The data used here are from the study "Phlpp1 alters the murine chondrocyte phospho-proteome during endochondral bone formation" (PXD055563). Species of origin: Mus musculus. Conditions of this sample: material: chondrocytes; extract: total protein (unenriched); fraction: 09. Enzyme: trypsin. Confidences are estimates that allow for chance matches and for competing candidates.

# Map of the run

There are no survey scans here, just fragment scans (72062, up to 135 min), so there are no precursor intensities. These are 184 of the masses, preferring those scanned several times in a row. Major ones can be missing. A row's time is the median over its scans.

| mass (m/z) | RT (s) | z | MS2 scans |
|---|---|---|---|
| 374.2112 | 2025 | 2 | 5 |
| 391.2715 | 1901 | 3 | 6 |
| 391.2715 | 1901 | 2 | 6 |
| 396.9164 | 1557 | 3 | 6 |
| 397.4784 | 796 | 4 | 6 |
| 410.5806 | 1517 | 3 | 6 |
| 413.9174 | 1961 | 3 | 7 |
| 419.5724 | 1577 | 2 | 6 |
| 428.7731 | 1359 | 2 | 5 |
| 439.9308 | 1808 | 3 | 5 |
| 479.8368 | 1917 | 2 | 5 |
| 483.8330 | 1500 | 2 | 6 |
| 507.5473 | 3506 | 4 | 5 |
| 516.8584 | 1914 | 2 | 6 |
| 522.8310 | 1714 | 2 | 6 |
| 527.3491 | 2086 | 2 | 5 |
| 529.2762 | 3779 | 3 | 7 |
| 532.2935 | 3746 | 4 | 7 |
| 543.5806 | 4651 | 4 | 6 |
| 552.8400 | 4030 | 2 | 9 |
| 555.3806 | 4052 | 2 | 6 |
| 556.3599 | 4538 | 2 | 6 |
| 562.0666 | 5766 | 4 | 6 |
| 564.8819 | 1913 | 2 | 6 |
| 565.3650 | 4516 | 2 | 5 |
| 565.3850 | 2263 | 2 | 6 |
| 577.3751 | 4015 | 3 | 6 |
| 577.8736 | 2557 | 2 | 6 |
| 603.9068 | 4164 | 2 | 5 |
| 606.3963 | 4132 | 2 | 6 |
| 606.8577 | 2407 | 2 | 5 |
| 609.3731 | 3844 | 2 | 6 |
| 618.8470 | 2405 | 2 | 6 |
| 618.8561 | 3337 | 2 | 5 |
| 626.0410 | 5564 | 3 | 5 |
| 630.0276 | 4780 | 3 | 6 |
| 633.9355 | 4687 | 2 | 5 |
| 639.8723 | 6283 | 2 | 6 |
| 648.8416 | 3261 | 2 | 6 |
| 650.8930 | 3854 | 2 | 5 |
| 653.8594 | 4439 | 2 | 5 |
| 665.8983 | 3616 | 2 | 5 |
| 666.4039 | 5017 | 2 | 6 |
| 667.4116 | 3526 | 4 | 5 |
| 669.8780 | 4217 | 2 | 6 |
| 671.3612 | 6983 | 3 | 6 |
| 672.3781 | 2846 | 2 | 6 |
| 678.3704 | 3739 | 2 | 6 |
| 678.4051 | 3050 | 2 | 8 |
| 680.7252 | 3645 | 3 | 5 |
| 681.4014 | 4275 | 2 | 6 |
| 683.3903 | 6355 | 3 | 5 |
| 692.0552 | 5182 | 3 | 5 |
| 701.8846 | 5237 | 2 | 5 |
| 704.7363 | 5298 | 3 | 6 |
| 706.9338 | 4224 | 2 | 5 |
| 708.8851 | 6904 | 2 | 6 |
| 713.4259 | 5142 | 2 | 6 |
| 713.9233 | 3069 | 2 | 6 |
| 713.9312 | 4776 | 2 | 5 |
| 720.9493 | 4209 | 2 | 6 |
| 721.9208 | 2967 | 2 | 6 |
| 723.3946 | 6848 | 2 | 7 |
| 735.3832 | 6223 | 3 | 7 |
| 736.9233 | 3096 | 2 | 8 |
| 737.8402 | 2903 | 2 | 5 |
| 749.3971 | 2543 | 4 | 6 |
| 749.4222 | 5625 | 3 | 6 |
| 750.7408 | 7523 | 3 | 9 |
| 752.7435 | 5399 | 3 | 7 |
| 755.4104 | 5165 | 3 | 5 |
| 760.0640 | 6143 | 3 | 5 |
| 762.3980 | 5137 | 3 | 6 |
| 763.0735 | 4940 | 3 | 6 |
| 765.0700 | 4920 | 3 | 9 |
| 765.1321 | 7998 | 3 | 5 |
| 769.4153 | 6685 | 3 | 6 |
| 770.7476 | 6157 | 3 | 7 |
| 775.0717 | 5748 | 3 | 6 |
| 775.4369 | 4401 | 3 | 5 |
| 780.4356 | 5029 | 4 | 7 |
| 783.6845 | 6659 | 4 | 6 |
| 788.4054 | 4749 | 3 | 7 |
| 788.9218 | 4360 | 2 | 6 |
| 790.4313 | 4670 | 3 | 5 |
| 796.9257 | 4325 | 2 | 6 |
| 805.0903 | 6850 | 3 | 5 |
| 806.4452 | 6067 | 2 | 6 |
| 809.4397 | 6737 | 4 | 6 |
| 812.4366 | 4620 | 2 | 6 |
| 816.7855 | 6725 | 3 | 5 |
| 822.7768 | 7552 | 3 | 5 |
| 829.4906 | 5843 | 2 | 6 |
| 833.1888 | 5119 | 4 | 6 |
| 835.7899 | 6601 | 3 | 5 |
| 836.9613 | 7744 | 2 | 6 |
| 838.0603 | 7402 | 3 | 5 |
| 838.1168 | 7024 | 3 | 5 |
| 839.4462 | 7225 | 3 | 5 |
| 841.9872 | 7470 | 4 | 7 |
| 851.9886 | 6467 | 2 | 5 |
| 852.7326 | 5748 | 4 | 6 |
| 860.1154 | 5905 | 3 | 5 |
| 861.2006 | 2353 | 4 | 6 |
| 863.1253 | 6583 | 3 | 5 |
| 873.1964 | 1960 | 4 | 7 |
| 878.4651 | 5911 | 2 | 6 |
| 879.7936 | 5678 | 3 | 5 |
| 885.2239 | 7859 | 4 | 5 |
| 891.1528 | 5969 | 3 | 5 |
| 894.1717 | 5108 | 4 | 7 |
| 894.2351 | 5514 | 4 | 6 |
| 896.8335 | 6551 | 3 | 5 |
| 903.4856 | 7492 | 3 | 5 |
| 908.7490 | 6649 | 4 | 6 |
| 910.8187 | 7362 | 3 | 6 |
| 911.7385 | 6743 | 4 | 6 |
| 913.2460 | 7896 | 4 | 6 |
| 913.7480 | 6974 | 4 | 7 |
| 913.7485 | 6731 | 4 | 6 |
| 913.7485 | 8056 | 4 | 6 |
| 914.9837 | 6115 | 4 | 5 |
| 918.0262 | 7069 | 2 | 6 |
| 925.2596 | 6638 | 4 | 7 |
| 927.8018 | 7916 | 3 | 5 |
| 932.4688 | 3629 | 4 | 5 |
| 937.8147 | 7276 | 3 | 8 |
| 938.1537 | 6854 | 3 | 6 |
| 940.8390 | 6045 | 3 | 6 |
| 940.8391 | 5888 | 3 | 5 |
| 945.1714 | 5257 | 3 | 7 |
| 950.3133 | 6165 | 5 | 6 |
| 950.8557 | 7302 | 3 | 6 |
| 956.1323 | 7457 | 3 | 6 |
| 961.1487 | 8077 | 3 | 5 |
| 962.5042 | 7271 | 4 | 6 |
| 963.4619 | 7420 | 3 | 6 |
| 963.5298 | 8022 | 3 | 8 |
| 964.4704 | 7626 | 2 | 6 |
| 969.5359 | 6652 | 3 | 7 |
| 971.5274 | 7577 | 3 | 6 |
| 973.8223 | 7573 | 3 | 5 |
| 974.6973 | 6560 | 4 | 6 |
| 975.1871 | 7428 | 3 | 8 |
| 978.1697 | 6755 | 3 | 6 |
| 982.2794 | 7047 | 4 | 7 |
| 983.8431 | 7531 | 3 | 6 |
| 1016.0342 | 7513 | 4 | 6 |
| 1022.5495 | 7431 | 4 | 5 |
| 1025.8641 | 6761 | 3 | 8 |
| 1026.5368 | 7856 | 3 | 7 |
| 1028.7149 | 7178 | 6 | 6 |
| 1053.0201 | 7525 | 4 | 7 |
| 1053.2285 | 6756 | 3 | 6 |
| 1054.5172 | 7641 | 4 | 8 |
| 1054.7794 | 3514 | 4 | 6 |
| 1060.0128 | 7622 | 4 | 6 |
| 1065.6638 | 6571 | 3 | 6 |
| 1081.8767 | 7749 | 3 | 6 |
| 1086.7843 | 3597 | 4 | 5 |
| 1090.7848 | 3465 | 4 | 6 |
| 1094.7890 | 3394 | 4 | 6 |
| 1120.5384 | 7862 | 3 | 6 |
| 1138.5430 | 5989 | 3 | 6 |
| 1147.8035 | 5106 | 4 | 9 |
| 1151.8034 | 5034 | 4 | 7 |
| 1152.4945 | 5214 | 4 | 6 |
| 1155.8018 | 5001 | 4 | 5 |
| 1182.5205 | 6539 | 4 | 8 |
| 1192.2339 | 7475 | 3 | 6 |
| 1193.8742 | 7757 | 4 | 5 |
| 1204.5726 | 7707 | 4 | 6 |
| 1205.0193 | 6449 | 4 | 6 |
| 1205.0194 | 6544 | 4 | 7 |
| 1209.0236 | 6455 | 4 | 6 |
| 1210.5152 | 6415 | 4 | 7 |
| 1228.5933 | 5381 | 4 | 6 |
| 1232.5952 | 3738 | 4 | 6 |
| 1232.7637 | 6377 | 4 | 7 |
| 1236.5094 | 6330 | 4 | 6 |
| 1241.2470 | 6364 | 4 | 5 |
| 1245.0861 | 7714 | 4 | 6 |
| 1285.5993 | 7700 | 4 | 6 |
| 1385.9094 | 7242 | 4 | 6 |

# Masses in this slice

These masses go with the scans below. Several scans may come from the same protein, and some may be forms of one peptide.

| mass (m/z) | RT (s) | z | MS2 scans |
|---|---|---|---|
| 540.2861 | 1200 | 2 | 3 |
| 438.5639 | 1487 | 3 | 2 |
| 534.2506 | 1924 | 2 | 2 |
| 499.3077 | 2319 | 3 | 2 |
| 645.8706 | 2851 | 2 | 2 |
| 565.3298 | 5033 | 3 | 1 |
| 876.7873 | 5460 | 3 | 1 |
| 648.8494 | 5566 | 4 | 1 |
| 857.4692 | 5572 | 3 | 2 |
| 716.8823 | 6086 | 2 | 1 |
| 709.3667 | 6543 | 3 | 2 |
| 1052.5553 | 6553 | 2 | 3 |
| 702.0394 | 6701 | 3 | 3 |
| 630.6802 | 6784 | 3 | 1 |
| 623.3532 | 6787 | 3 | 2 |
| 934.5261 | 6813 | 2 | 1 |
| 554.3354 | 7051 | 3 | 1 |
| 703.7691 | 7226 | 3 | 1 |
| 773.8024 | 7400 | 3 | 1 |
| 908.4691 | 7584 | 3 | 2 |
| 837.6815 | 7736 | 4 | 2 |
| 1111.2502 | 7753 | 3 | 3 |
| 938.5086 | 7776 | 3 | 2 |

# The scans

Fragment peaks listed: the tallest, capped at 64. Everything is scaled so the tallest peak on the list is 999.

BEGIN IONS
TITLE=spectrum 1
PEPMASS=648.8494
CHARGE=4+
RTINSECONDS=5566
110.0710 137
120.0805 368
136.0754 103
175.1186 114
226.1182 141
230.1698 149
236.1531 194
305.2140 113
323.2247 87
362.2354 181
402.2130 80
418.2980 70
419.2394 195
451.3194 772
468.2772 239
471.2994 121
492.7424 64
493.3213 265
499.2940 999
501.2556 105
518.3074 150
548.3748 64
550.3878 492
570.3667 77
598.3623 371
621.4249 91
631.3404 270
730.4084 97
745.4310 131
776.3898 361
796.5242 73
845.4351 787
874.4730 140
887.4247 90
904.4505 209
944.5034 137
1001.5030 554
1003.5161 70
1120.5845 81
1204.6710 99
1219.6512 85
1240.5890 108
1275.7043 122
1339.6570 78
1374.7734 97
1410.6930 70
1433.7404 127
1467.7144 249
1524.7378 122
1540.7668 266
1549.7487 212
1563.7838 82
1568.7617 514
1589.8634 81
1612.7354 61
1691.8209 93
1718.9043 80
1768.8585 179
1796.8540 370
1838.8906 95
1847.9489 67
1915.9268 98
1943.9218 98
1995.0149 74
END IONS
Assignment: none found

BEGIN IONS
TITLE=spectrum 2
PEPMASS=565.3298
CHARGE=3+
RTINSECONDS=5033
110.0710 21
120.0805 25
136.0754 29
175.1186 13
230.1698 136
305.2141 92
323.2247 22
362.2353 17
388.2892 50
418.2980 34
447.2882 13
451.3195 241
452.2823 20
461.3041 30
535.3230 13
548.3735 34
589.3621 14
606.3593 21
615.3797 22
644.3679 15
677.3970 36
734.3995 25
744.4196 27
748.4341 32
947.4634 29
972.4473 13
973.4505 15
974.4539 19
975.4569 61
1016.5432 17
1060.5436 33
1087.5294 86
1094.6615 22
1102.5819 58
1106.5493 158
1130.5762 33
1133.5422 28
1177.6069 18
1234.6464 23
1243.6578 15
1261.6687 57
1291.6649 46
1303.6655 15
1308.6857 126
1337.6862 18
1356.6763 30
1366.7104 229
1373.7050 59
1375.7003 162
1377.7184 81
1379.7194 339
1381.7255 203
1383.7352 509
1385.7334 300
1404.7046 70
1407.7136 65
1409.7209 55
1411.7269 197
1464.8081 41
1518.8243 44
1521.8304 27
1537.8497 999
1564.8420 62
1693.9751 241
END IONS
Assignment: [TMTpro]-GVQYLNEIK[TMTpro] with a sodium ion in place of a proton (+21.982 Da) (unlocalised) (40%)
Protein: Elongation factor 2 (Eef2, P58252), if the peptide is right
Fragment matches: {"451.3195": "y1", "362.2353": "b1", "461.3041": "b2", "589.3621": "b3", "1130.5762": "b7", "1243.6578": "b8", "1102.5819": "a7", "1693.9751": "p", "136.0754": "imm. Y", "305.2141": "whole tag"}

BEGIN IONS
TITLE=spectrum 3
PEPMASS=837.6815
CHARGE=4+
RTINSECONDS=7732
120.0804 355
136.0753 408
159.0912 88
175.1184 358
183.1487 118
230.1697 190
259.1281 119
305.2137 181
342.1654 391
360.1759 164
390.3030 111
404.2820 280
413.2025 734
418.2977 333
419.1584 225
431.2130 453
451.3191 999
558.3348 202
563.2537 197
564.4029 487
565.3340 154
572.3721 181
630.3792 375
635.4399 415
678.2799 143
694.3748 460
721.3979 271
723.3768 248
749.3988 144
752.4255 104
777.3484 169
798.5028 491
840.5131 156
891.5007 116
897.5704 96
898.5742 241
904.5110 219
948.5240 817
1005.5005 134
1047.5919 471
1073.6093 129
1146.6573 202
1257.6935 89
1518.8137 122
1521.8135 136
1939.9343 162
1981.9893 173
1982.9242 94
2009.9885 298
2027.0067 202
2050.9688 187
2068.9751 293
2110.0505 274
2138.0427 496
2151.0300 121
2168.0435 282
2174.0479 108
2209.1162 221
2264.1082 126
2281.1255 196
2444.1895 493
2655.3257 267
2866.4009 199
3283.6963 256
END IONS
Assignment: [TMTpro]-LM[Oxidation]EPIYLVEIQC[Carbamidomethyl]PEQVVGGIYGVLNR + a calcium ion in place of two protons (+37.947 Da) (site open) (90%)
Protein: Elongation factor 2 (Eef2, P58252)
Fragment matches: {"175.1184": "y1", "558.3348": "y5", "721.3979": "y6", "891.5007": "y8", "948.5240": "y9", "1047.5919": "y10", "1146.6573": "y11", "1939.9343": "y17", "2068.9751": "y18", "2168.0435": "y19", "2281.1255": "y20", "2444.1895": "y21", "418.2977": "b1", "565.3340": "b2", "694.3748": "b3", "904.5110": "b5", "1257.6935": "y12-NH3", "2050.9688": "y18-H2O", "2151.0300": "y19-NH3", "2264.1082": "y20-NH3", "2866.4009": "y25-CH4SO", "630.3792": "b3-CH4SO", "840.5131": "b5-CH4SO", "2009.9885": "b14-CH4SO", "2138.0427": "b15-CH4SO", "390.3030": "a1", "136.0753": "imm. Y", "305.2137": "whole tag"}

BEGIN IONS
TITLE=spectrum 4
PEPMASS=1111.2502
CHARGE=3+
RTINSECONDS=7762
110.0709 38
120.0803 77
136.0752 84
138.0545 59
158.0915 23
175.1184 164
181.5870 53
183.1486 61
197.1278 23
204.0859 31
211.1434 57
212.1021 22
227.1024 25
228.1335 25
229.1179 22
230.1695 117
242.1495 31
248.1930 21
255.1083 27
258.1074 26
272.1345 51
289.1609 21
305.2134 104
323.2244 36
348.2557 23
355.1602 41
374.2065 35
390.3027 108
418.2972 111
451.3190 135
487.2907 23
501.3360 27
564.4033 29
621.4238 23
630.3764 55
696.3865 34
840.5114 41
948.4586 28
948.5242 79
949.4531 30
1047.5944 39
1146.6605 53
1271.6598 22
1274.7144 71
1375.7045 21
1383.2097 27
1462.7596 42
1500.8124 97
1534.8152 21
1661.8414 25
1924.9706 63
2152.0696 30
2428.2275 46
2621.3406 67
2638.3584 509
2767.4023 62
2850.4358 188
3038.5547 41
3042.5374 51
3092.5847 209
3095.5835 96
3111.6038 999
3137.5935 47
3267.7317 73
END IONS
Assignment: [TMTpro]-LM[Oxidation]EPIYLVEIQC[Carbamidomethyl]PEQVVGGIYGVLNR and a sodium ion in place of a proton (+21.982 Da), position not fixed by the fragments (40%)
Protein: Elongation factor 2 (Eef2, P58252), if the peptide is right
Fragment matches: {"175.1184": "y1", "289.1609": "y2", "948.5242": "y9", "1047.5944": "y10", "1146.6605": "y11", "1274.7144": "y12", "1500.8124": "y14", "2152.0696": "y19", "2428.2275": "y21", "2638.3584": "y23", "2767.4023": "y24", "418.2972": "b1", "158.0915": "y1-NH3", "272.1345": "y2-NH3", "2621.3406": "y23-NH3", "2850.4358": "y25-CH4SO", "501.3360": "b2-CH4SO", "630.3764": "b3-CH4SO", "840.5114": "b5-CH4SO", "390.3027": "a1", "228.1335": "internal-GGI", "355.1602": "internal-PEQ", "374.2065": "internal-PIY", "487.2907": "internal-PIYL", "136.0752": "imm. Y", "305.2134": "whole tag"}

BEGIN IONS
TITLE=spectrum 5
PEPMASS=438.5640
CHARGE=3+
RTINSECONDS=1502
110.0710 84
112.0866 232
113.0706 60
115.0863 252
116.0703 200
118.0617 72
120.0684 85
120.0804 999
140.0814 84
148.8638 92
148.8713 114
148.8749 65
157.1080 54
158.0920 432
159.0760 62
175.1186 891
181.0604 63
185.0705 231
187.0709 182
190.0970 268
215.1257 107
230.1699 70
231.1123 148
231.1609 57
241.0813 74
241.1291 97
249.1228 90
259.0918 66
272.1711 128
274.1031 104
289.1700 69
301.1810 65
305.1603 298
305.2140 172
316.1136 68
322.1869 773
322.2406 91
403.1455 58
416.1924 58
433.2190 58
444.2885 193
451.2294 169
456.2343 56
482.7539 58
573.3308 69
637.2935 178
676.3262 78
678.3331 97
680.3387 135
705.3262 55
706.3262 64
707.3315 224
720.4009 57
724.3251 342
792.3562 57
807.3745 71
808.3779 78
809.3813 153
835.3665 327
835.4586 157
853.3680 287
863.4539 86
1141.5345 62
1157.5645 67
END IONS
Assignment: [TMTpro]-RESGEEFR (99%)
Protein: Alpha-2-macroglobulin receptor-associated protein (Lrpap1, P55302)
Fragment matches: {"175.1186": "y1", "322.1869": "y2", "451.2294": "y3", "637.2935": "y5", "724.3251": "y6", "853.3680": "y7", "231.1609": "b1++", "863.4539": "b5", "157.1080": "y1-H2O", "158.0920": "y1-NH3", "305.1603": "y2-NH3", "433.2190": "y3-H2O", "573.3308": "b2-NH3", "835.4586": "a5", "159.0760": "internal-GE-CO", "187.0709": "internal-GE", "241.0813": "internal-EE-H2O", "259.0918": "internal-EE", "274.1031": "internal-ESG", "316.1136": "internal-GEE", "403.1455": "internal-ESGE", "112.0866": "imm. R-NH3", "120.0804": "imm. F", "305.2140": "whole tag"}

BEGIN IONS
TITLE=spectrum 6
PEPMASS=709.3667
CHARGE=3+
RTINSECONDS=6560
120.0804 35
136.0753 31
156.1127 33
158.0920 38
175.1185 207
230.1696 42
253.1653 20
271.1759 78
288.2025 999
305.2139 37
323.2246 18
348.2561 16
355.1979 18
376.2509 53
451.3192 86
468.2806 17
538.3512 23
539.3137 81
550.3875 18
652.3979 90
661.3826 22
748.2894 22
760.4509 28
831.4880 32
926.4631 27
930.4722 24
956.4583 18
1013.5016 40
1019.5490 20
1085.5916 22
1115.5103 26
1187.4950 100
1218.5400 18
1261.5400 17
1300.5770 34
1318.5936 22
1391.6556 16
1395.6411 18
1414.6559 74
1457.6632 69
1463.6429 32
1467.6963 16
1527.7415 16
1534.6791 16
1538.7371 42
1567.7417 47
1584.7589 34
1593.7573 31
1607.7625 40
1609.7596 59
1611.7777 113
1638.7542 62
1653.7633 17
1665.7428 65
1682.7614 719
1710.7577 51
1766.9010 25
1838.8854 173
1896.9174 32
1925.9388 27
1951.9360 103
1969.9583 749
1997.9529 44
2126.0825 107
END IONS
Assignment: [TMTpro]-AYLPVNESFGFTADLR with a sodium ion in place of a proton (+21.982 Da) (unlocalised) (40%)
Protein: Elongation factor 2 (Eef2, P58252), if the peptide is right
Fragment matches: {"175.1185": "y1", "288.2025": "y2", "926.4631": "y8", "1013.5016": "y9", "376.2509": "b1", "539.3137": "b2", "652.3979": "b3", "1838.8854": "b14", "158.0920": "y1-NH3", "271.1759": "y2-NH3", "1261.5400": "y11-NH3", "1457.6632": "y13-NH3", "348.2561": "a1", "2126.0825": "p", "120.0804": "imm. F", "136.0753": "imm. Y", "305.2139": "whole tag"}

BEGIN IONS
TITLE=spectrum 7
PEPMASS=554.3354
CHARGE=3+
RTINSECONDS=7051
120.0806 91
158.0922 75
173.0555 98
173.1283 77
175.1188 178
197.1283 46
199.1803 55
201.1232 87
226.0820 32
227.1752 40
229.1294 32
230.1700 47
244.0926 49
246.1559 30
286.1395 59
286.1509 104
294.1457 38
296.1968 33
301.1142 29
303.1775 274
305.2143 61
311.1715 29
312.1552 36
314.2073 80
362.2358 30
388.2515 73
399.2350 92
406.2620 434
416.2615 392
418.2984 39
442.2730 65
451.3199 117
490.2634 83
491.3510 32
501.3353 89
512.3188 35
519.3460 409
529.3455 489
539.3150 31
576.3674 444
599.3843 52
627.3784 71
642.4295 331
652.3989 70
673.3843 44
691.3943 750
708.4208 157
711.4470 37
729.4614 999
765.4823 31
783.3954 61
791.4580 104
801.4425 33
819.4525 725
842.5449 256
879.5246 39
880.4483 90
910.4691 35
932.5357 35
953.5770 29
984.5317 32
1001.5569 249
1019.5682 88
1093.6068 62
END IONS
Assignment: [TMTpro]-TLGDQLSLLLGAR (99%)
Protein: C-type mannose receptor 2 (Mrc2, Q64449)
Fragment matches: {"175.1188": "y1", "246.1559": "y2", "303.1775": "y3", "416.2615": "y4", "529.3455": "y5", "642.4295": "y6", "729.4614": "y7", "842.5449": "y8", "406.2620": "b1", "519.3460": "b2", "576.3674": "b3", "691.3943": "b4", "819.4525": "b5", "932.5357": "b6", "1019.5682": "b7", "158.0922": "y1-NH3", "229.1294": "y2-NH3", "286.1509": "y3-NH3", "399.2350": "y4-NH3", "512.3188": "y5-NH3", "711.4470": "y7-H2O", "953.5770": "y9-NH3", "501.3353": "b2-H2O", "673.3843": "b4-H2O", "801.4425": "b5-H2O", "1001.5569": "b7-H2O", "491.3510": "a2", "791.4580": "a5", "173.0555": "internal-GD", "173.1283": "internal-LS-CO", "199.1803": "internal-LL-CO", "201.1232": "internal-LS", "227.1752": "internal-LL", "244.0926": "internal-DQ", "286.1395": "internal-LGD", "296.1968": "internal-LSL-H2O", "301.1142": "internal-GDQ", "314.2073": "internal-LSL", "305.2143": "whole tag"}

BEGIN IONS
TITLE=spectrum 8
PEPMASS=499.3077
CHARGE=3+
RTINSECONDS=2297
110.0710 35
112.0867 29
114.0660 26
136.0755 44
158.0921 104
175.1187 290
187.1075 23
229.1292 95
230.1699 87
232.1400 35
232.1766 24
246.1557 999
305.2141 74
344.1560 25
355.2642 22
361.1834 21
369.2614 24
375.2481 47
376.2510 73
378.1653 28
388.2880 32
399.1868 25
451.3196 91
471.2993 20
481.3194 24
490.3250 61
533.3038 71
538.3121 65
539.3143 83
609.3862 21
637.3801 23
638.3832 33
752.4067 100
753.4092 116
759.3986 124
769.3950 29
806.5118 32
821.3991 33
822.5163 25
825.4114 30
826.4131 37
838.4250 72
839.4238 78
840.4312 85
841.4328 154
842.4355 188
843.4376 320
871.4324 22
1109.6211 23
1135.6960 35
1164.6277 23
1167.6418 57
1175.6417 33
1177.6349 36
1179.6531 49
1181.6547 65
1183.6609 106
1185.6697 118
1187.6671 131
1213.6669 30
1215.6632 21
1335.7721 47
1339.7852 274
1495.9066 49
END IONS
Assignment: [TMTpro]-K[TMTpro]PETAVSR (90%)
Protein: Capping protein-inhibiting regulator of actin dynamics (Cracd, Q5PR69)
Fragment matches: {"175.1187": "y1", "533.3038": "y5", "759.3986": "y7", "369.2614": "b1++", "1135.6960": "b5", "158.0921": "y1-NH3", "1495.9066": "p", "112.0867": "imm. R-NH3", "305.2141": "whole tag"}

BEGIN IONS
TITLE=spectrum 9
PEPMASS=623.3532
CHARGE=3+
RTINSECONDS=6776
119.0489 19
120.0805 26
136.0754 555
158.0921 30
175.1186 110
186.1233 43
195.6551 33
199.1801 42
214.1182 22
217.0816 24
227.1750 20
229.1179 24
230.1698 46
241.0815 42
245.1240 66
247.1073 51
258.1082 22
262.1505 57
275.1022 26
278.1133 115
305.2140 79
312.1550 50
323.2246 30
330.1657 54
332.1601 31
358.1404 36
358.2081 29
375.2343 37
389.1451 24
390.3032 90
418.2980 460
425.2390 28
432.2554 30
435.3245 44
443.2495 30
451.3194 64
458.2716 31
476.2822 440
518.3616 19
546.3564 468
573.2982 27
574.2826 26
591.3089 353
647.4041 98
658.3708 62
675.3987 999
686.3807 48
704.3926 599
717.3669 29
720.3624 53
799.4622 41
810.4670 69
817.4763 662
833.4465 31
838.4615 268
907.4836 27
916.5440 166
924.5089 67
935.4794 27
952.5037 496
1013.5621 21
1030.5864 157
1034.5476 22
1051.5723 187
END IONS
Assignment: [TMTpro]-IQEYNVLLDTLSR (99%)
Protein: Alpha-2-macroglobulin receptor-associated protein (Lrpap1, P55302)
Fragment matches: {"175.1186": "y1", "262.1505": "y2", "375.2343": "y3", "476.2822": "y4", "591.3089": "y5", "704.3926": "y6", "817.4763": "y7", "916.5440": "y8", "1030.5864": "y9", "418.2980": "b1", "546.3564": "b2", "675.3987": "b3", "838.4615": "b4", "952.5037": "b5", "1051.5723": "b6", "158.0921": "y1-NH3", "245.1240": "y2-NH3", "358.2081": "y3-NH3", "458.2716": "y4-H2O", "573.2982": "y5-H2O", "574.2826": "y5-NH3", "686.3807": "y6-H2O", "799.4622": "y7-H2O", "1013.5621": "y9-NH3", "717.3669": "y12-NH3++", "658.3708": "b3-NH3", "935.4794": "b5-NH3", "1034.5476": "b6-NH3", "390.3032": "a1", "518.3616": "a2", "647.4041": "a3", "810.4670": "a4", "924.5089": "a5", "186.1233": "internal-NV-CO", "199.1801": "internal-LL-CO", "214.1182": "internal-NV", "217.0816": "internal-DT", "227.1750": "internal-LL", "229.1179": "internal-LD", "258.1082": "internal-QE", "278.1133": "internal-YN", "312.1550": "internal-LDT-H2O", "330.1657": "internal-LDT", "443.2495": "internal-LLDT", "136.0754": "imm. Y", "305.2140": "whole tag"}

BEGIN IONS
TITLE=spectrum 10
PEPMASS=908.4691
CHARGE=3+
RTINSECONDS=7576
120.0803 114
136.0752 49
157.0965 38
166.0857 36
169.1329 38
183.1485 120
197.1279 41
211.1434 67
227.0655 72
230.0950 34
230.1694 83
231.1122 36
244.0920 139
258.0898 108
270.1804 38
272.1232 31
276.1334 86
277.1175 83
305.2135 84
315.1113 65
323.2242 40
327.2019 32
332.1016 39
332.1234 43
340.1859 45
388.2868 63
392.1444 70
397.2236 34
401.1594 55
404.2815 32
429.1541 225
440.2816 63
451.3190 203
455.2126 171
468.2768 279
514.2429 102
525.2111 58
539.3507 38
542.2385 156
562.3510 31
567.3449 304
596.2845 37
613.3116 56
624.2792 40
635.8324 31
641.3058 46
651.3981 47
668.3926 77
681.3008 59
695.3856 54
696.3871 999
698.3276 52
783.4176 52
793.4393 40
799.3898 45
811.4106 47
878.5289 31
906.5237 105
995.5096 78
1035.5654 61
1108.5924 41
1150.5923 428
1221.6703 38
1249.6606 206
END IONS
Assignment: [TMTpro]-YVEPIEDVPC[Carbamidomethyl]GNIVGLVGVDQF (90%)
Protein: Elongation factor 2 (Eef2, P58252)
Fragment matches: {"166.0857": "y1", "468.2768": "b1", "567.3449": "b2", "696.3871": "b3", "793.4393": "b4", "906.5237": "b5", "1035.5654": "b6", "1150.5923": "b7", "1249.6606": "b8", "276.1334": "y2-H2O", "277.1175": "y2-NH3", "392.1444": "y3-NH3", "440.2816": "a1", "539.3507": "a2", "668.3926": "a3", "878.5289": "a5", "1221.6703": "a8", "157.0965": "internal-VG", "169.1329": "internal-VP-CO", "183.1485": "internal-PI-CO", "197.1279": "internal-VP", "211.1434": "internal-PI", "230.0950": "internal-PC[Carbamidomethyl]-CO", "244.0920": "internal-DQ", "258.0898": "internal-PC[Carbamidomethyl]", "270.1804": "internal-IVG", "272.1232": "internal-GVD", "315.1113": "internal-PC[Carbamidomethyl]G", "327.2019": "internal-NIV", "332.1016": "internal-C[Carbamidomethyl]GN", "340.1859": "internal-EPI", "429.1541": "internal-PC[Carbamidomethyl]GN", "455.2126": "internal-PIED", "542.2385": "internal-PC[Carbamidomethyl]GNI", "641.3058": "internal-PC[Carbamidomethyl]GNIV", "120.0803": "imm. F", "136.0752": "imm. Y", "305.2135": "whole tag"}

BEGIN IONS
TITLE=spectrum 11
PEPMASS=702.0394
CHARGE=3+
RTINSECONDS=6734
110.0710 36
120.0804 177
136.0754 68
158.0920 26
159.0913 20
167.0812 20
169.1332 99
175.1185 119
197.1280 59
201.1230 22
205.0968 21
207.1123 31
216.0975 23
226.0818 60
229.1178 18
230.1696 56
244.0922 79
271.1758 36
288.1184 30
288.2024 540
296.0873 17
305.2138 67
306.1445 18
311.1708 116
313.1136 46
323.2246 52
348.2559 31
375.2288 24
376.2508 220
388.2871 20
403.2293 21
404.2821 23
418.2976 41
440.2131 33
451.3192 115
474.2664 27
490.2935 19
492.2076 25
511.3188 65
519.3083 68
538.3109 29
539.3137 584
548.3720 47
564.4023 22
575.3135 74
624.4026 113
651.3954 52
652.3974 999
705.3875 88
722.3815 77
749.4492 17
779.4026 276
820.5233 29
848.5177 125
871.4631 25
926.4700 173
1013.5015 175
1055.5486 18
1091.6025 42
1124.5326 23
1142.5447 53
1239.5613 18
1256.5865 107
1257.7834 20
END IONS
Assignment: [TMTpro]-AYLPVNESFGFTADLR (99%)
Protein: Elongation factor 2 (Eef2, P58252)
Fragment matches: {"175.1185": "y1", "288.2024": "y2", "403.2293": "y3", "474.2664": "y4", "575.3135": "y5", "722.3815": "y6", "779.4026": "y7", "926.4700": "y8", "1013.5015": "y9", "1142.5447": "y10", "1256.5865": "y11", "376.2508": "b1", "539.3137": "b2", "652.3974": "b3", "749.4492": "b4", "848.5177": "b5", "1091.6025": "b7", "158.0920": "y1-NH3", "271.1758": "y2-NH3", "1124.5326": "y10-H2O", "1239.5613": "y11-NH3", "348.2559": "a1", "511.3188": "a2", "624.4026": "a3", "820.5233": "a5", "169.1332": "internal-PV-CO", "197.1280": "internal-PV", "201.1230": "internal-DL-CO", "205.0968": "internal-FG", "216.0975": "internal-NE-CO", "226.0818": "internal-NE-H2O", "229.1178": "internal-DL", "244.0922": "internal-NE", "288.1184": "internal-TAD", "306.1445": "internal-GFT", "311.1708": "internal-PVN", "440.2131": "internal-PVNE", "120.0804": "imm. F", "136.0754": "imm. Y", "305.2138": "whole tag"}

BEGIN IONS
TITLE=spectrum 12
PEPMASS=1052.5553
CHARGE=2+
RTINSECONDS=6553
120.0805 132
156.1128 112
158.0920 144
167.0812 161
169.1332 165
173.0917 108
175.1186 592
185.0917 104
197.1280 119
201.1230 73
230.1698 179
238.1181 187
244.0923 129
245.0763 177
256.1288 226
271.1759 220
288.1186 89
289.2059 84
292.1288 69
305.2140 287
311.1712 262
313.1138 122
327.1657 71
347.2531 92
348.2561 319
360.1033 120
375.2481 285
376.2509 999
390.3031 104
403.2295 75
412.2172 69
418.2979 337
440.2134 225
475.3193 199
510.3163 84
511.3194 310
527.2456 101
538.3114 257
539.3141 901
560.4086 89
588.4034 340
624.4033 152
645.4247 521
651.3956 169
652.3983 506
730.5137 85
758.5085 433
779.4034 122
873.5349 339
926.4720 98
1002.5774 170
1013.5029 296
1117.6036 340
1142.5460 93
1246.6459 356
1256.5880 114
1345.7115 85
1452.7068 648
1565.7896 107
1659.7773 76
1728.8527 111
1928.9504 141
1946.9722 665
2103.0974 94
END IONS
Same neutral mass as scan 11, at another charge, but 3 min earlier. Shared peaks include that scan's b3, y1, y3, y7, y8, y9, y10 and y11.
Assignment: [TMTpro]-AYLPVNESFGFTADLR (99%)
Protein: Elongation factor 2 (Eef2, P58252)
Fragment matches: {"175.1186": "y1", "403.2295": "y3", "779.4034": "y7", "926.4720": "y8", "1013.5029": "y9", "1142.5460": "y10", "1256.5880": "y11", "1452.7068": "y13", "1565.7896": "y14", "1728.8527": "y15", "376.2509": "b1", "539.3141": "b2", "652.3983": "b3", "158.0920": "y1-NH3", "271.1759": "y2-NH3", "348.2561": "a1", "511.3194": "a2", "624.4033": "a3", "169.1332": "internal-PV-CO", "173.0917": "internal-TA", "197.1280": "internal-PV", "244.0923": "internal-NE", "288.1186": "internal-TAD", "292.1288": "internal-SFG", "311.1712": "internal-PVN", "440.2134": "internal-PVNE", "527.2456": "internal-PVNES", "120.0805": "imm. F", "305.2140": "whole tag"}

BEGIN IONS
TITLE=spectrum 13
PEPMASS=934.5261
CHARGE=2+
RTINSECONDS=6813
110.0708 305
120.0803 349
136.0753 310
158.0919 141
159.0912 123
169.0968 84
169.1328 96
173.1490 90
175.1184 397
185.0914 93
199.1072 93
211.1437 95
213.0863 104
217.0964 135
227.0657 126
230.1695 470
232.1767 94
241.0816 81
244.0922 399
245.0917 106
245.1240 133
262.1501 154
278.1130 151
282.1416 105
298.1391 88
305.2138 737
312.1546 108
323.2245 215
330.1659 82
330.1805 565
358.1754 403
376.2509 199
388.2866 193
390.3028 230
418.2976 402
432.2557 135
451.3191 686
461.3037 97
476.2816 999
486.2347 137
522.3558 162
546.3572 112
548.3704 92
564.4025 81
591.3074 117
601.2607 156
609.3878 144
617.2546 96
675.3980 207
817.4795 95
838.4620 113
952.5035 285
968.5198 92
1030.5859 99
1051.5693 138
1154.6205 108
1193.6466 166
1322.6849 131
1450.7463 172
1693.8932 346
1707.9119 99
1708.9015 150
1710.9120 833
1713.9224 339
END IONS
The same neutral mass as scan 9, in a different charge state. Recurring here: that scan's b5, b6, y1, y2, y4, y5, y7 and y9.
Assignment: [TMTpro]-IQEYNVLLDTLSR (99%)
Protein: Alpha-2-macroglobulin receptor-associated protein (Lrpap1, P55302)
Fragment matches: {"175.1184": "y1", "262.1501": "y2", "476.2816": "y4", "591.3074": "y5", "817.4795": "y7", "1030.5859": "y9", "1193.6466": "y10", "1322.6849": "y11", "1450.7463": "y12", "418.2976": "b1", "546.3572": "b2", "675.3980": "b3", "838.4620": "b4", "952.5035": "b5", "1051.5693": "b6", "158.0919": "y1-NH3", "245.1240": "y2-NH3", "390.3028": "a1", "312.1546": "internal-LDT-H2O", "330.1659": "internal-LDT", "136.0753": "imm. Y", "305.2138": "whole tag"}

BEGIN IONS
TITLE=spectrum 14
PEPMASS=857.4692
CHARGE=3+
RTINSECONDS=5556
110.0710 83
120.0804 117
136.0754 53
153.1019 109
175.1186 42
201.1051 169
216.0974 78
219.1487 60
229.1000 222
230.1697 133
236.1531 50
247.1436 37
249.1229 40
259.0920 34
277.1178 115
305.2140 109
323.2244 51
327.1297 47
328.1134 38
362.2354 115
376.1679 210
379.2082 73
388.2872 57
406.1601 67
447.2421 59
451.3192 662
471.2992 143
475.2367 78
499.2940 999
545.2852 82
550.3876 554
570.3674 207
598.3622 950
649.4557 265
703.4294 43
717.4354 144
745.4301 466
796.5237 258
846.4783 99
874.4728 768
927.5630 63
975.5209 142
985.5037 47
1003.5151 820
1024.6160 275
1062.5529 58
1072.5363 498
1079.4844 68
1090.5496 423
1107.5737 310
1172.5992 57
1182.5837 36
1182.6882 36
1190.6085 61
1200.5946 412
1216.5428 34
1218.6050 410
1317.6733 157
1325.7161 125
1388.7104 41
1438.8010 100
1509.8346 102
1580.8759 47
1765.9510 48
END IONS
Assignment: [TMTpro]-GHVFEESQVAGTPMFVVK[TMTpro] (99%)
Protein: Elongation factor 2 (Eef2, P58252)
Fragment matches: {"451.3192": "y1", "550.3876": "y2", "649.4557": "y3", "796.5237": "y4", "927.5630": "y5", "1024.6160": "y6", "1182.6882": "y8", "362.2354": "b1", "499.2940": "b2", "598.3622": "b3", "745.4301": "b4", "874.4728": "b5", "1003.5151": "b6", "1090.5496": "b7", "1218.6050": "b8", "1317.6733": "b9", "1388.7104": "b10", "985.5037": "b6-H2O", "1072.5363": "b7-H2O", "1200.5946": "b8-H2O", "471.2992": "a2", "570.3674": "a3", "717.4354": "a4", "846.4783": "a5", "975.5209": "a6", "1062.5529": "a7", "1190.6085": "a8", "201.1051": "internal-PM-CO", "216.0974": "internal-SQ", "219.1487": "internal-VF-CO", "229.1000": "internal-PM", "247.1436": "internal-VF", "249.1229": "internal-FE-CO", "259.0920": "internal-EE", "277.1178": "internal-FE", "376.1679": "internal-PMF", "406.1601": "internal-FEE", "475.2367": "internal-PMFV", "110.0710": "imm. H", "120.0804": "imm. F", "305.2140": "whole tag"}

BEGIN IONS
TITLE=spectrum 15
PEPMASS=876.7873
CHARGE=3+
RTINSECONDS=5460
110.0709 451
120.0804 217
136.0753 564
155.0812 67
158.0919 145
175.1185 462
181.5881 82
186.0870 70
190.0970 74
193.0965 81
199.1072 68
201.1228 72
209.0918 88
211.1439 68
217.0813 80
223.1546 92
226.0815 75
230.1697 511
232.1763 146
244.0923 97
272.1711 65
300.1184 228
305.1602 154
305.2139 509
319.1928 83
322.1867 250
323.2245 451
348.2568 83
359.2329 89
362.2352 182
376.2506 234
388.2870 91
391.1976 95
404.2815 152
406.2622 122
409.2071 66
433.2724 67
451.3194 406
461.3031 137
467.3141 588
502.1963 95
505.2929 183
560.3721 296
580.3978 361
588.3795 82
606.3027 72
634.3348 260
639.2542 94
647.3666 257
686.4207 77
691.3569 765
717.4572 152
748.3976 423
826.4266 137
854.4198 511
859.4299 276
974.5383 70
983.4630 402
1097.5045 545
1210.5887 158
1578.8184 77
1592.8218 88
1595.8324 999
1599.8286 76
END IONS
Assignment: [TMTpro]-AEEGYENLLSPSDM[Oxidation]AHIK[TMTpro] (80%) / [TMTpro]-AEEGYENLLSPSDMAH[Oxidation]IK[TMTpro] (15%)
Protein: Alpha-2-macroglobulin receptor-associated protein (Lrpap1, P55302)
Fragment matches, assuming the first: {"451.3194": "y1", "376.2506": "b1", "505.2929": "b2", "634.3348": "b3", "691.3569": "b4", "854.4198": "b5", "983.4630": "b6", "1097.5045": "b7", "1210.5887": "b8", "348.2568": "a1", "826.4266": "a5", "300.1184": "internal-PSD", "322.1867": "internal-AHI", "110.0709": "imm. H", "136.0753": "imm. Y", "305.2139": "whole tag"}

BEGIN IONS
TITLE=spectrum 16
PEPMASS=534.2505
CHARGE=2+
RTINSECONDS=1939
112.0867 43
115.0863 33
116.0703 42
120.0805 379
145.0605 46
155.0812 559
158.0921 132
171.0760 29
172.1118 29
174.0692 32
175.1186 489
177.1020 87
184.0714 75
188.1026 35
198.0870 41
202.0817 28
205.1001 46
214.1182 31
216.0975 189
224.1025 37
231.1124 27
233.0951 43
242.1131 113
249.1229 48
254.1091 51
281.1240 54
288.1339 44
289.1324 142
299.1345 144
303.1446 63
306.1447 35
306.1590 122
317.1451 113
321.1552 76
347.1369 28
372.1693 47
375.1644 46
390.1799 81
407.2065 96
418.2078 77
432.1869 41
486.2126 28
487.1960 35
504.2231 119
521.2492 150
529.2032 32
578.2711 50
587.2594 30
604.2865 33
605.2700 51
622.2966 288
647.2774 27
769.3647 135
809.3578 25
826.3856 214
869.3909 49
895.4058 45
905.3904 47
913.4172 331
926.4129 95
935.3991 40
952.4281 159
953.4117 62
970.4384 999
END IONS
Assignment: unassigned

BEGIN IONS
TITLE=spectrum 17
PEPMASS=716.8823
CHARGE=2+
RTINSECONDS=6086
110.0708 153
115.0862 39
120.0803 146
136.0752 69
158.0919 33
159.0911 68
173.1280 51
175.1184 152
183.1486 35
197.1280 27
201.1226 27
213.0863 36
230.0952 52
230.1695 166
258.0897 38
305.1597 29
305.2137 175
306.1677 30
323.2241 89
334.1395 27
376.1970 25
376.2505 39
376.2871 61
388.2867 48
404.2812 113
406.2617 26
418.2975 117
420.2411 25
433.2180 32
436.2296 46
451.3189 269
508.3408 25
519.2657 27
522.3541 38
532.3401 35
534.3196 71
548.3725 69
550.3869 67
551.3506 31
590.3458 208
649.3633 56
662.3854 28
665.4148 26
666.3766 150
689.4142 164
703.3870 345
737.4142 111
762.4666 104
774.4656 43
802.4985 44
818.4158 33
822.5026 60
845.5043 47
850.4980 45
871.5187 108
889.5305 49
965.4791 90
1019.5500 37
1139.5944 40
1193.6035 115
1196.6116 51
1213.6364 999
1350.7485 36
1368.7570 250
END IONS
Assignment: [TMTpro]-VFDAIM[Oxidation]NFR (99%)
Protein: Elongation factor 2 (Eef2, P58252)
Fragment matches: {"175.1184": "y1", "436.2296": "y3", "404.2812": "b1", "551.3506": "b2", "666.3766": "b3", "737.4142": "b4", "850.4980": "b5", "158.0919": "y1-NH3", "305.1597": "y2-NH3", "519.2657": "y4-CH4SO", "703.3870": "y6-CH4SO", "818.4158": "y7-CH4SO", "965.4791": "y8-CH4SO", "376.2871": "a1", "822.5026": "a5", "120.0803": "imm. F", "305.2137": "whole tag"}
Likely co-fragmented peptide: [TMTpro]-LGDVISIQPC[Carbamidomethyl]PDVK[TMTpro]/3 at m/z 717.08, with y1 451.3189, y2 550.3869, b3 590.3458, y3 665.4148, b4 689.4142, y4 762.4666, b5 802.4985, b6 889.5305, y6 1019.5500

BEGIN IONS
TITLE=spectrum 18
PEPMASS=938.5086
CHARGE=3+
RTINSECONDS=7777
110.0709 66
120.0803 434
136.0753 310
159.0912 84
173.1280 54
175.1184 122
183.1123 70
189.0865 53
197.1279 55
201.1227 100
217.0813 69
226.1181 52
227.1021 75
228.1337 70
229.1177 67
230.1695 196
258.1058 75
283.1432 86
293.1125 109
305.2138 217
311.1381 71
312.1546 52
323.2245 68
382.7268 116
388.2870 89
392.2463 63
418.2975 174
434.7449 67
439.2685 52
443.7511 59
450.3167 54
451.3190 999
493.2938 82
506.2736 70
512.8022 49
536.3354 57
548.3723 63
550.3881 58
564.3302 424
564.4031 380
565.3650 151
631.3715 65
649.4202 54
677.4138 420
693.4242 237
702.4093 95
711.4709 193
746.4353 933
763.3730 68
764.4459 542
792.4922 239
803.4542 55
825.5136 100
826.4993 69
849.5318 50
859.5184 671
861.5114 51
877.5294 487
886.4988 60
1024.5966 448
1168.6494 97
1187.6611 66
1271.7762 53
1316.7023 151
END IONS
Assignment: [TMTpro]-STAISLFYELSEN[Deamidated]DLNFIK[TMTpro] (60%) / [TMTpro]-STAISLFYELSENDLN[Deamidated]FIK[TMTpro] (35%)
Protein: Elongation factor 2 (Eef2, P58252)
Fragment matches, assuming the first: {"451.3190": "y1", "564.4031": "y2", "711.4709": "y3", "825.5136": "y4", "1168.6494": "y7", "392.2463": "b1", "493.2938": "b2", "564.3302": "b3", "677.4138": "b4", "764.4459": "b5", "877.5294": "b6", "1024.5966": "b7", "1187.6611": "b8", "1316.7023": "b9", "746.4353": "b5-H2O", "859.5184": "b6-H2O", "536.3354": "a3", "649.4202": "a4", "849.5318": "a6", "173.1280": "internal-IS-CO", "183.1123": "internal-IS-H2O", "189.0865": "internal-SE-CO", "201.1227": "internal-IS", "217.0813": "internal-SE", "228.1337": "internal-LN", "229.1177": "internal-DL", "283.1432": "internal-FY-CO", "293.1125": "internal-YE", "311.1381": "internal-FY", "120.0803": "imm. F", "136.0753": "imm. Y", "305.2138": "whole tag"}

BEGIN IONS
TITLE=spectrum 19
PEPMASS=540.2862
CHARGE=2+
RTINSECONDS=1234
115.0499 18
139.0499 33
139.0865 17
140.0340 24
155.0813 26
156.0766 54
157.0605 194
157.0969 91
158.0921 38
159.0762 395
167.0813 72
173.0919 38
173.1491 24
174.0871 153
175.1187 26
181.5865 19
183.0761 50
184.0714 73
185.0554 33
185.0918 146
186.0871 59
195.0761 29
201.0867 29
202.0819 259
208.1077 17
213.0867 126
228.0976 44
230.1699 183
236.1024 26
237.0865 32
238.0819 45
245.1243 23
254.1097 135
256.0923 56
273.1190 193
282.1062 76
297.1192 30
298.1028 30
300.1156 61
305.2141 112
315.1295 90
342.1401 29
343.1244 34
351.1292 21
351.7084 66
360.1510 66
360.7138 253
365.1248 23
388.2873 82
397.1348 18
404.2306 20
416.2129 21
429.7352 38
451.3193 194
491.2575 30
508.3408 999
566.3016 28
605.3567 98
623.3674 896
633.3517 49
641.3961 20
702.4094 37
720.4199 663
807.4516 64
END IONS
Assignment: SANSPDGK[TMTpro] (99%)
Protein: Elongation factor 2 (Eef2, P58252)
Fragment matches: {"451.3193": "y1", "508.3408": "y2", "623.3674": "y3", "720.4199": "y4", "360.7138": "y4++", "807.4516": "y5", "404.2306": "y5++", "159.0762": "b2", "273.1190": "b3", "360.1510": "b4", "605.3567": "y3-H2O", "702.4094": "y4-H2O", "351.7084": "y4-H2O++", "256.0923": "b3-NH3", "342.1401": "b4-H2O", "343.1244": "b4-NH3", "245.1243": "a3", "157.0969": "internal-SP-CO", "158.0921": "internal-AN-CO", "167.0813": "internal-SP-H2O", "174.0871": "internal-NS-CO", "184.0714": "internal-NS-H2O", "185.0918": "internal-SP", "186.0871": "internal-AN", "202.0819": "internal-NS", "213.0867": "internal-PD", "305.2141": "whole tag"}

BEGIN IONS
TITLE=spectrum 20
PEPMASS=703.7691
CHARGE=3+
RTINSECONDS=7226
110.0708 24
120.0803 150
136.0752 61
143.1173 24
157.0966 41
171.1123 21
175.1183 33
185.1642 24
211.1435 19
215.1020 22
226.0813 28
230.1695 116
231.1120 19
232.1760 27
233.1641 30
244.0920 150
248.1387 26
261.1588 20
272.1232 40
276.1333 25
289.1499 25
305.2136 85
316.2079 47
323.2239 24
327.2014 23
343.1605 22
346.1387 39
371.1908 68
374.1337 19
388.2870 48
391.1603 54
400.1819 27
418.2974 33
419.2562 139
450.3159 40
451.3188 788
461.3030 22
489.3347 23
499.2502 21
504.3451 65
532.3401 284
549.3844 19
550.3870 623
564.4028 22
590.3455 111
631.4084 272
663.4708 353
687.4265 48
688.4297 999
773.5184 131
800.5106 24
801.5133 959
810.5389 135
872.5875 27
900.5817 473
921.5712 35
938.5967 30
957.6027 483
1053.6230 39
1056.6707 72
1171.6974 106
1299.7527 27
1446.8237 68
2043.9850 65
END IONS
Assignment: [TMTpro]-NIVGLVGVDQFLVK[TMTpro] (99%)
Protein: Elongation factor 2 (Eef2, P58252)
Fragment matches: {"451.3188": "y1", "550.3870": "y2", "663.4708": "y3", "810.5389": "y4", "938.5967": "y5", "1053.6230": "y6", "419.2562": "b1", "532.3401": "b2", "631.4084": "b3", "688.4297": "b4", "801.5133": "b5", "900.5817": "b6", "957.6027": "b7", "1056.6707": "b8", "1171.6974": "b9", "1299.7527": "b10", "1446.8237": "b11", "921.5712": "y5-NH3", "504.3451": "a2", "773.5184": "a5", "872.5875": "a6", "143.1173": "internal-GL-CO", "157.0966": "internal-VG", "171.1123": "internal-GL", "215.1020": "internal-VD", "233.1641": "internal-FL-CO", "244.0920": "internal-DQ", "248.1387": "internal-QF-CO", "261.1588": "internal-FL", "272.1232": "internal-GVD", "276.1333": "internal-QF", "327.2014": "internal-GLVG", "343.1605": "internal-VDQ", "371.1908": "internal-VGVD", "391.1603": "internal-DQF", "400.1819": "internal-GVDQ", "120.0803": "imm. F", "305.2136": "whole tag"}

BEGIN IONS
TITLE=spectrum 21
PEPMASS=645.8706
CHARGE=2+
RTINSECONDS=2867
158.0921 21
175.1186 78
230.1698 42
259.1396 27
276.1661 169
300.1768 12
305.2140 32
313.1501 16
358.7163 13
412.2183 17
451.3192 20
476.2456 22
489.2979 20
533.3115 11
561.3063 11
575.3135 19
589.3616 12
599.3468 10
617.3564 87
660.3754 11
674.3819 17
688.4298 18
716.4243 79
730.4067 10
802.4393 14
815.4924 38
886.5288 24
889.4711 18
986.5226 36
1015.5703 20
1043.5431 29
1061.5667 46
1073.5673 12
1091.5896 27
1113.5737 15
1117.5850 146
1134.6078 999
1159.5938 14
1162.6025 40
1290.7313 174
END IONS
Assignment: [TMTpro]-PSQVVAETR (99%)
Protein: Elongation factor 2 (Eef2, P58252)
Fragment matches: {"175.1186": "y1", "276.1661": "y2", "476.2456": "y4", "575.3135": "y5", "674.3819": "y6", "802.4393": "y7", "889.4711": "y8", "489.2979": "b2", "617.3564": "b3", "716.4243": "b4", "815.4924": "b5", "886.5288": "b6", "1015.5703": "b7", "158.0921": "y1-NH3", "259.1396": "y2-NH3", "599.3468": "b3-H2O", "589.3616": "a3", "688.4298": "a4", "1290.7313": "p", "305.2140": "whole tag"}

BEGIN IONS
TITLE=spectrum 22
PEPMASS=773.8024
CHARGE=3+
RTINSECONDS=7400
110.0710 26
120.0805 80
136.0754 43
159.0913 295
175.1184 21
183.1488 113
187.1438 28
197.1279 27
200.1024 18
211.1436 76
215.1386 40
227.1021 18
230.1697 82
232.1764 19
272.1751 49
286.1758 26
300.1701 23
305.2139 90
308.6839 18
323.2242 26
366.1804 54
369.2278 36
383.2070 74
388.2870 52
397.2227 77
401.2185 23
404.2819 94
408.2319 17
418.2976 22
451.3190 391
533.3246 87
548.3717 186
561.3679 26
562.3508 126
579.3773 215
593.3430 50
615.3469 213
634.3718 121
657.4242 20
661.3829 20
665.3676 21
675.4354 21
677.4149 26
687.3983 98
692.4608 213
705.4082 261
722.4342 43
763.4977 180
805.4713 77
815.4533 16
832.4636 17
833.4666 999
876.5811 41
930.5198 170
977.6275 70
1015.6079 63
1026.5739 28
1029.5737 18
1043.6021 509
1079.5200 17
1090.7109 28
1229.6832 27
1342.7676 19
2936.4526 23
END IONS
Assignment: [TMTpro]-VETAQPLWITLALQK[TMTpro] (99%)
Protein: Capping protein-inhibiting regulator of actin dynamics (Cracd, Q5PR69)
Fragment matches: {"451.3190": "y1", "579.3773": "y2", "692.4608": "y3", "763.4977": "y4", "876.5811": "y5", "977.6275": "y6", "1090.7109": "y7", "404.2819": "b1", "533.3246": "b2", "634.3718": "b3", "705.4082": "b4", "833.4666": "b5", "930.5198": "b6", "1043.6021": "b7", "1229.6832": "b8", "1342.7676": "b9", "561.3679": "y2-H2O", "562.3508": "y2-NH3", "675.4354": "y3-NH3", "687.3983": "b4-H2O", "815.4533": "b5-H2O", "1026.5739": "b7-NH3", "677.4149": "a4", "805.4713": "a5", "1015.6079": "a7", "183.1488": "internal-PL-CO", "187.1438": "internal-IT-CO", "197.1279": "internal-IT-H2O", "200.1024": "internal-AQ", "211.1436": "internal-PL", "215.1386": "internal-IT", "272.1751": "internal-LW-CO", "286.1758": "internal-TLA", "300.1701": "internal-LW", "383.2070": "internal-WIT-H2O", "397.2227": "internal-PLW", "401.2185": "internal-WIT", "159.0913": "imm. W", "305.2139": "whole tag"}

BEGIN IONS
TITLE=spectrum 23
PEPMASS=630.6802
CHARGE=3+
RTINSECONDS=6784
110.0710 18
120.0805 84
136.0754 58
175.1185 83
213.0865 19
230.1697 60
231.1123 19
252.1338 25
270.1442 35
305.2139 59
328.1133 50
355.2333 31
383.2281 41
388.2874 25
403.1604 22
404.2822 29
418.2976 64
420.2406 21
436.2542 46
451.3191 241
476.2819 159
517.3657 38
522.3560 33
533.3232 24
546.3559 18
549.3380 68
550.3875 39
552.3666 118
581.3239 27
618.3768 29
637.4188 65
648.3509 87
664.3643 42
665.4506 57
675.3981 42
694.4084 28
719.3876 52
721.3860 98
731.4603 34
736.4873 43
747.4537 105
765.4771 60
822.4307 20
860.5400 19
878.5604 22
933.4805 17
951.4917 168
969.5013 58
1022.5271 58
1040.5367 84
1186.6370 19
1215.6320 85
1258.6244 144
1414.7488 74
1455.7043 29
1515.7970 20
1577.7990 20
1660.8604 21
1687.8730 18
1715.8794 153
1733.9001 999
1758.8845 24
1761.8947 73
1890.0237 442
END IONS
Assignment: none found

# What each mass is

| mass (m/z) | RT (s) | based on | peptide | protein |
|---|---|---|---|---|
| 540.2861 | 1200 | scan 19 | SANSPDGK[TMTpro] | Eef2 |
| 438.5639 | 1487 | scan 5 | [TMTpro]-RESGEEFR | Lrpap1 |
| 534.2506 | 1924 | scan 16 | not assigned | - |
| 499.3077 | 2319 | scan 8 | [TMTpro]-K[TMTpro]PETAVSR | Cracd |
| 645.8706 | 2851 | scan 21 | [TMTpro]-PSQVVAETR | Eef2 |
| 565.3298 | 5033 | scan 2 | [TMTpro]-GVQYLNEIK[TMTpro], carrying a sodium ion in place of a proton (+21.982 Da) at an undetermined site (only a guess) | Eef2, if the peptide is right |
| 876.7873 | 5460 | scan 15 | [TMTpro]-AEEGYENLLSPSDM[Oxidation]AHIK[TMTpro] (site uncertain) | Lrpap1 |
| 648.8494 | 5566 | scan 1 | not assigned | - |
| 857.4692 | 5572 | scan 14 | [TMTpro]-GHVFEESQVAGTPMFVVK[TMTpro] | Eef2 |
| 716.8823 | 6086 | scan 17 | [TMTpro]-VFDAIM[Oxidation]NFR | Eef2 |
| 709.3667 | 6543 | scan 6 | [TMTpro]-AYLPVNESFGFTADLR + a sodium ion in place of a proton (+21.982 Da) (site open) (only a guess) | Eef2, if the peptide is right |
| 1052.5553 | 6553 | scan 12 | [TMTpro]-AYLPVNESFGFTADLR | Eef2 |
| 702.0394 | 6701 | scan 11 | [TMTpro]-AYLPVNESFGFTADLR | Eef2 |
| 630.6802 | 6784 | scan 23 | not assigned | - |
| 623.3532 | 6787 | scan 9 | [TMTpro]-IQEYNVLLDTLSR | Lrpap1 |
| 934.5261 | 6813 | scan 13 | [TMTpro]-IQEYNVLLDTLSR | Lrpap1 |
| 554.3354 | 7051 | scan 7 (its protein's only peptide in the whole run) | [TMTpro]-TLGDQLSLLLGAR | Mrc2 (rests on one peptide) |
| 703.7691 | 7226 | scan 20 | [TMTpro]-NIVGLVGVDQFLVK[TMTpro] | Eef2 |
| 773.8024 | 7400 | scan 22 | [TMTpro]-VETAQPLWITLALQK[TMTpro] | Cracd |
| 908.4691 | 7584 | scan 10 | [TMTpro]-YVEPIEDVPC[Carbamidomethyl]GNIVGLVGVDQF | Eef2 |
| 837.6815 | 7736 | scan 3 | [TMTpro]-LM[Oxidation]EPIYLVEIQC[Carbamidomethyl]PEQVVGGIYGVLNR with a calcium ion in place of two protons (+37.947 Da); the site is not settled | Eef2 |
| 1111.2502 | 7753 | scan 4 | [TMTpro]-LM[Oxidation]EPIYLVEIQC[Carbamidomethyl]PEQVVGGIYGVLNR with a sodium ion in place of a proton (+21.982 Da); the site is not settled (only a guess) | Eef2, if the peptide is right |
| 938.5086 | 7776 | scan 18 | [TMTpro]-STAISLFYELSEN[Deamidated]DLNFIK[TMTpro] (site uncertain) | Eef2 |

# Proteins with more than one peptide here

- Scans 3, 10, 11, 12, 14, 17, 18, 19, 20 and 21: 9 peptides of Elongation factor 2 (Eef2, P58252). These scans cover residues 72-90, 276-283, 300-308, 457-481, 740-765, 768-801 and 831-839 of its 858 residues. Scans 2, 4 and 6 may belong here too.
- Scans 5, 9, 13 and 15: 3 peptides of Alpha-2-macroglobulin receptor-associated protein (Lrpap1, P55302). These scans cover residues 51-58 and 186-216 of its 360 residues.
- Scans 8 and 22: 2 peptides of Capping protein-inhibiting regulator of actin dynamics (Cracd, Q5PR69). These scans cover residues 1140-1154 and 1213-1220 of its 1291 residues.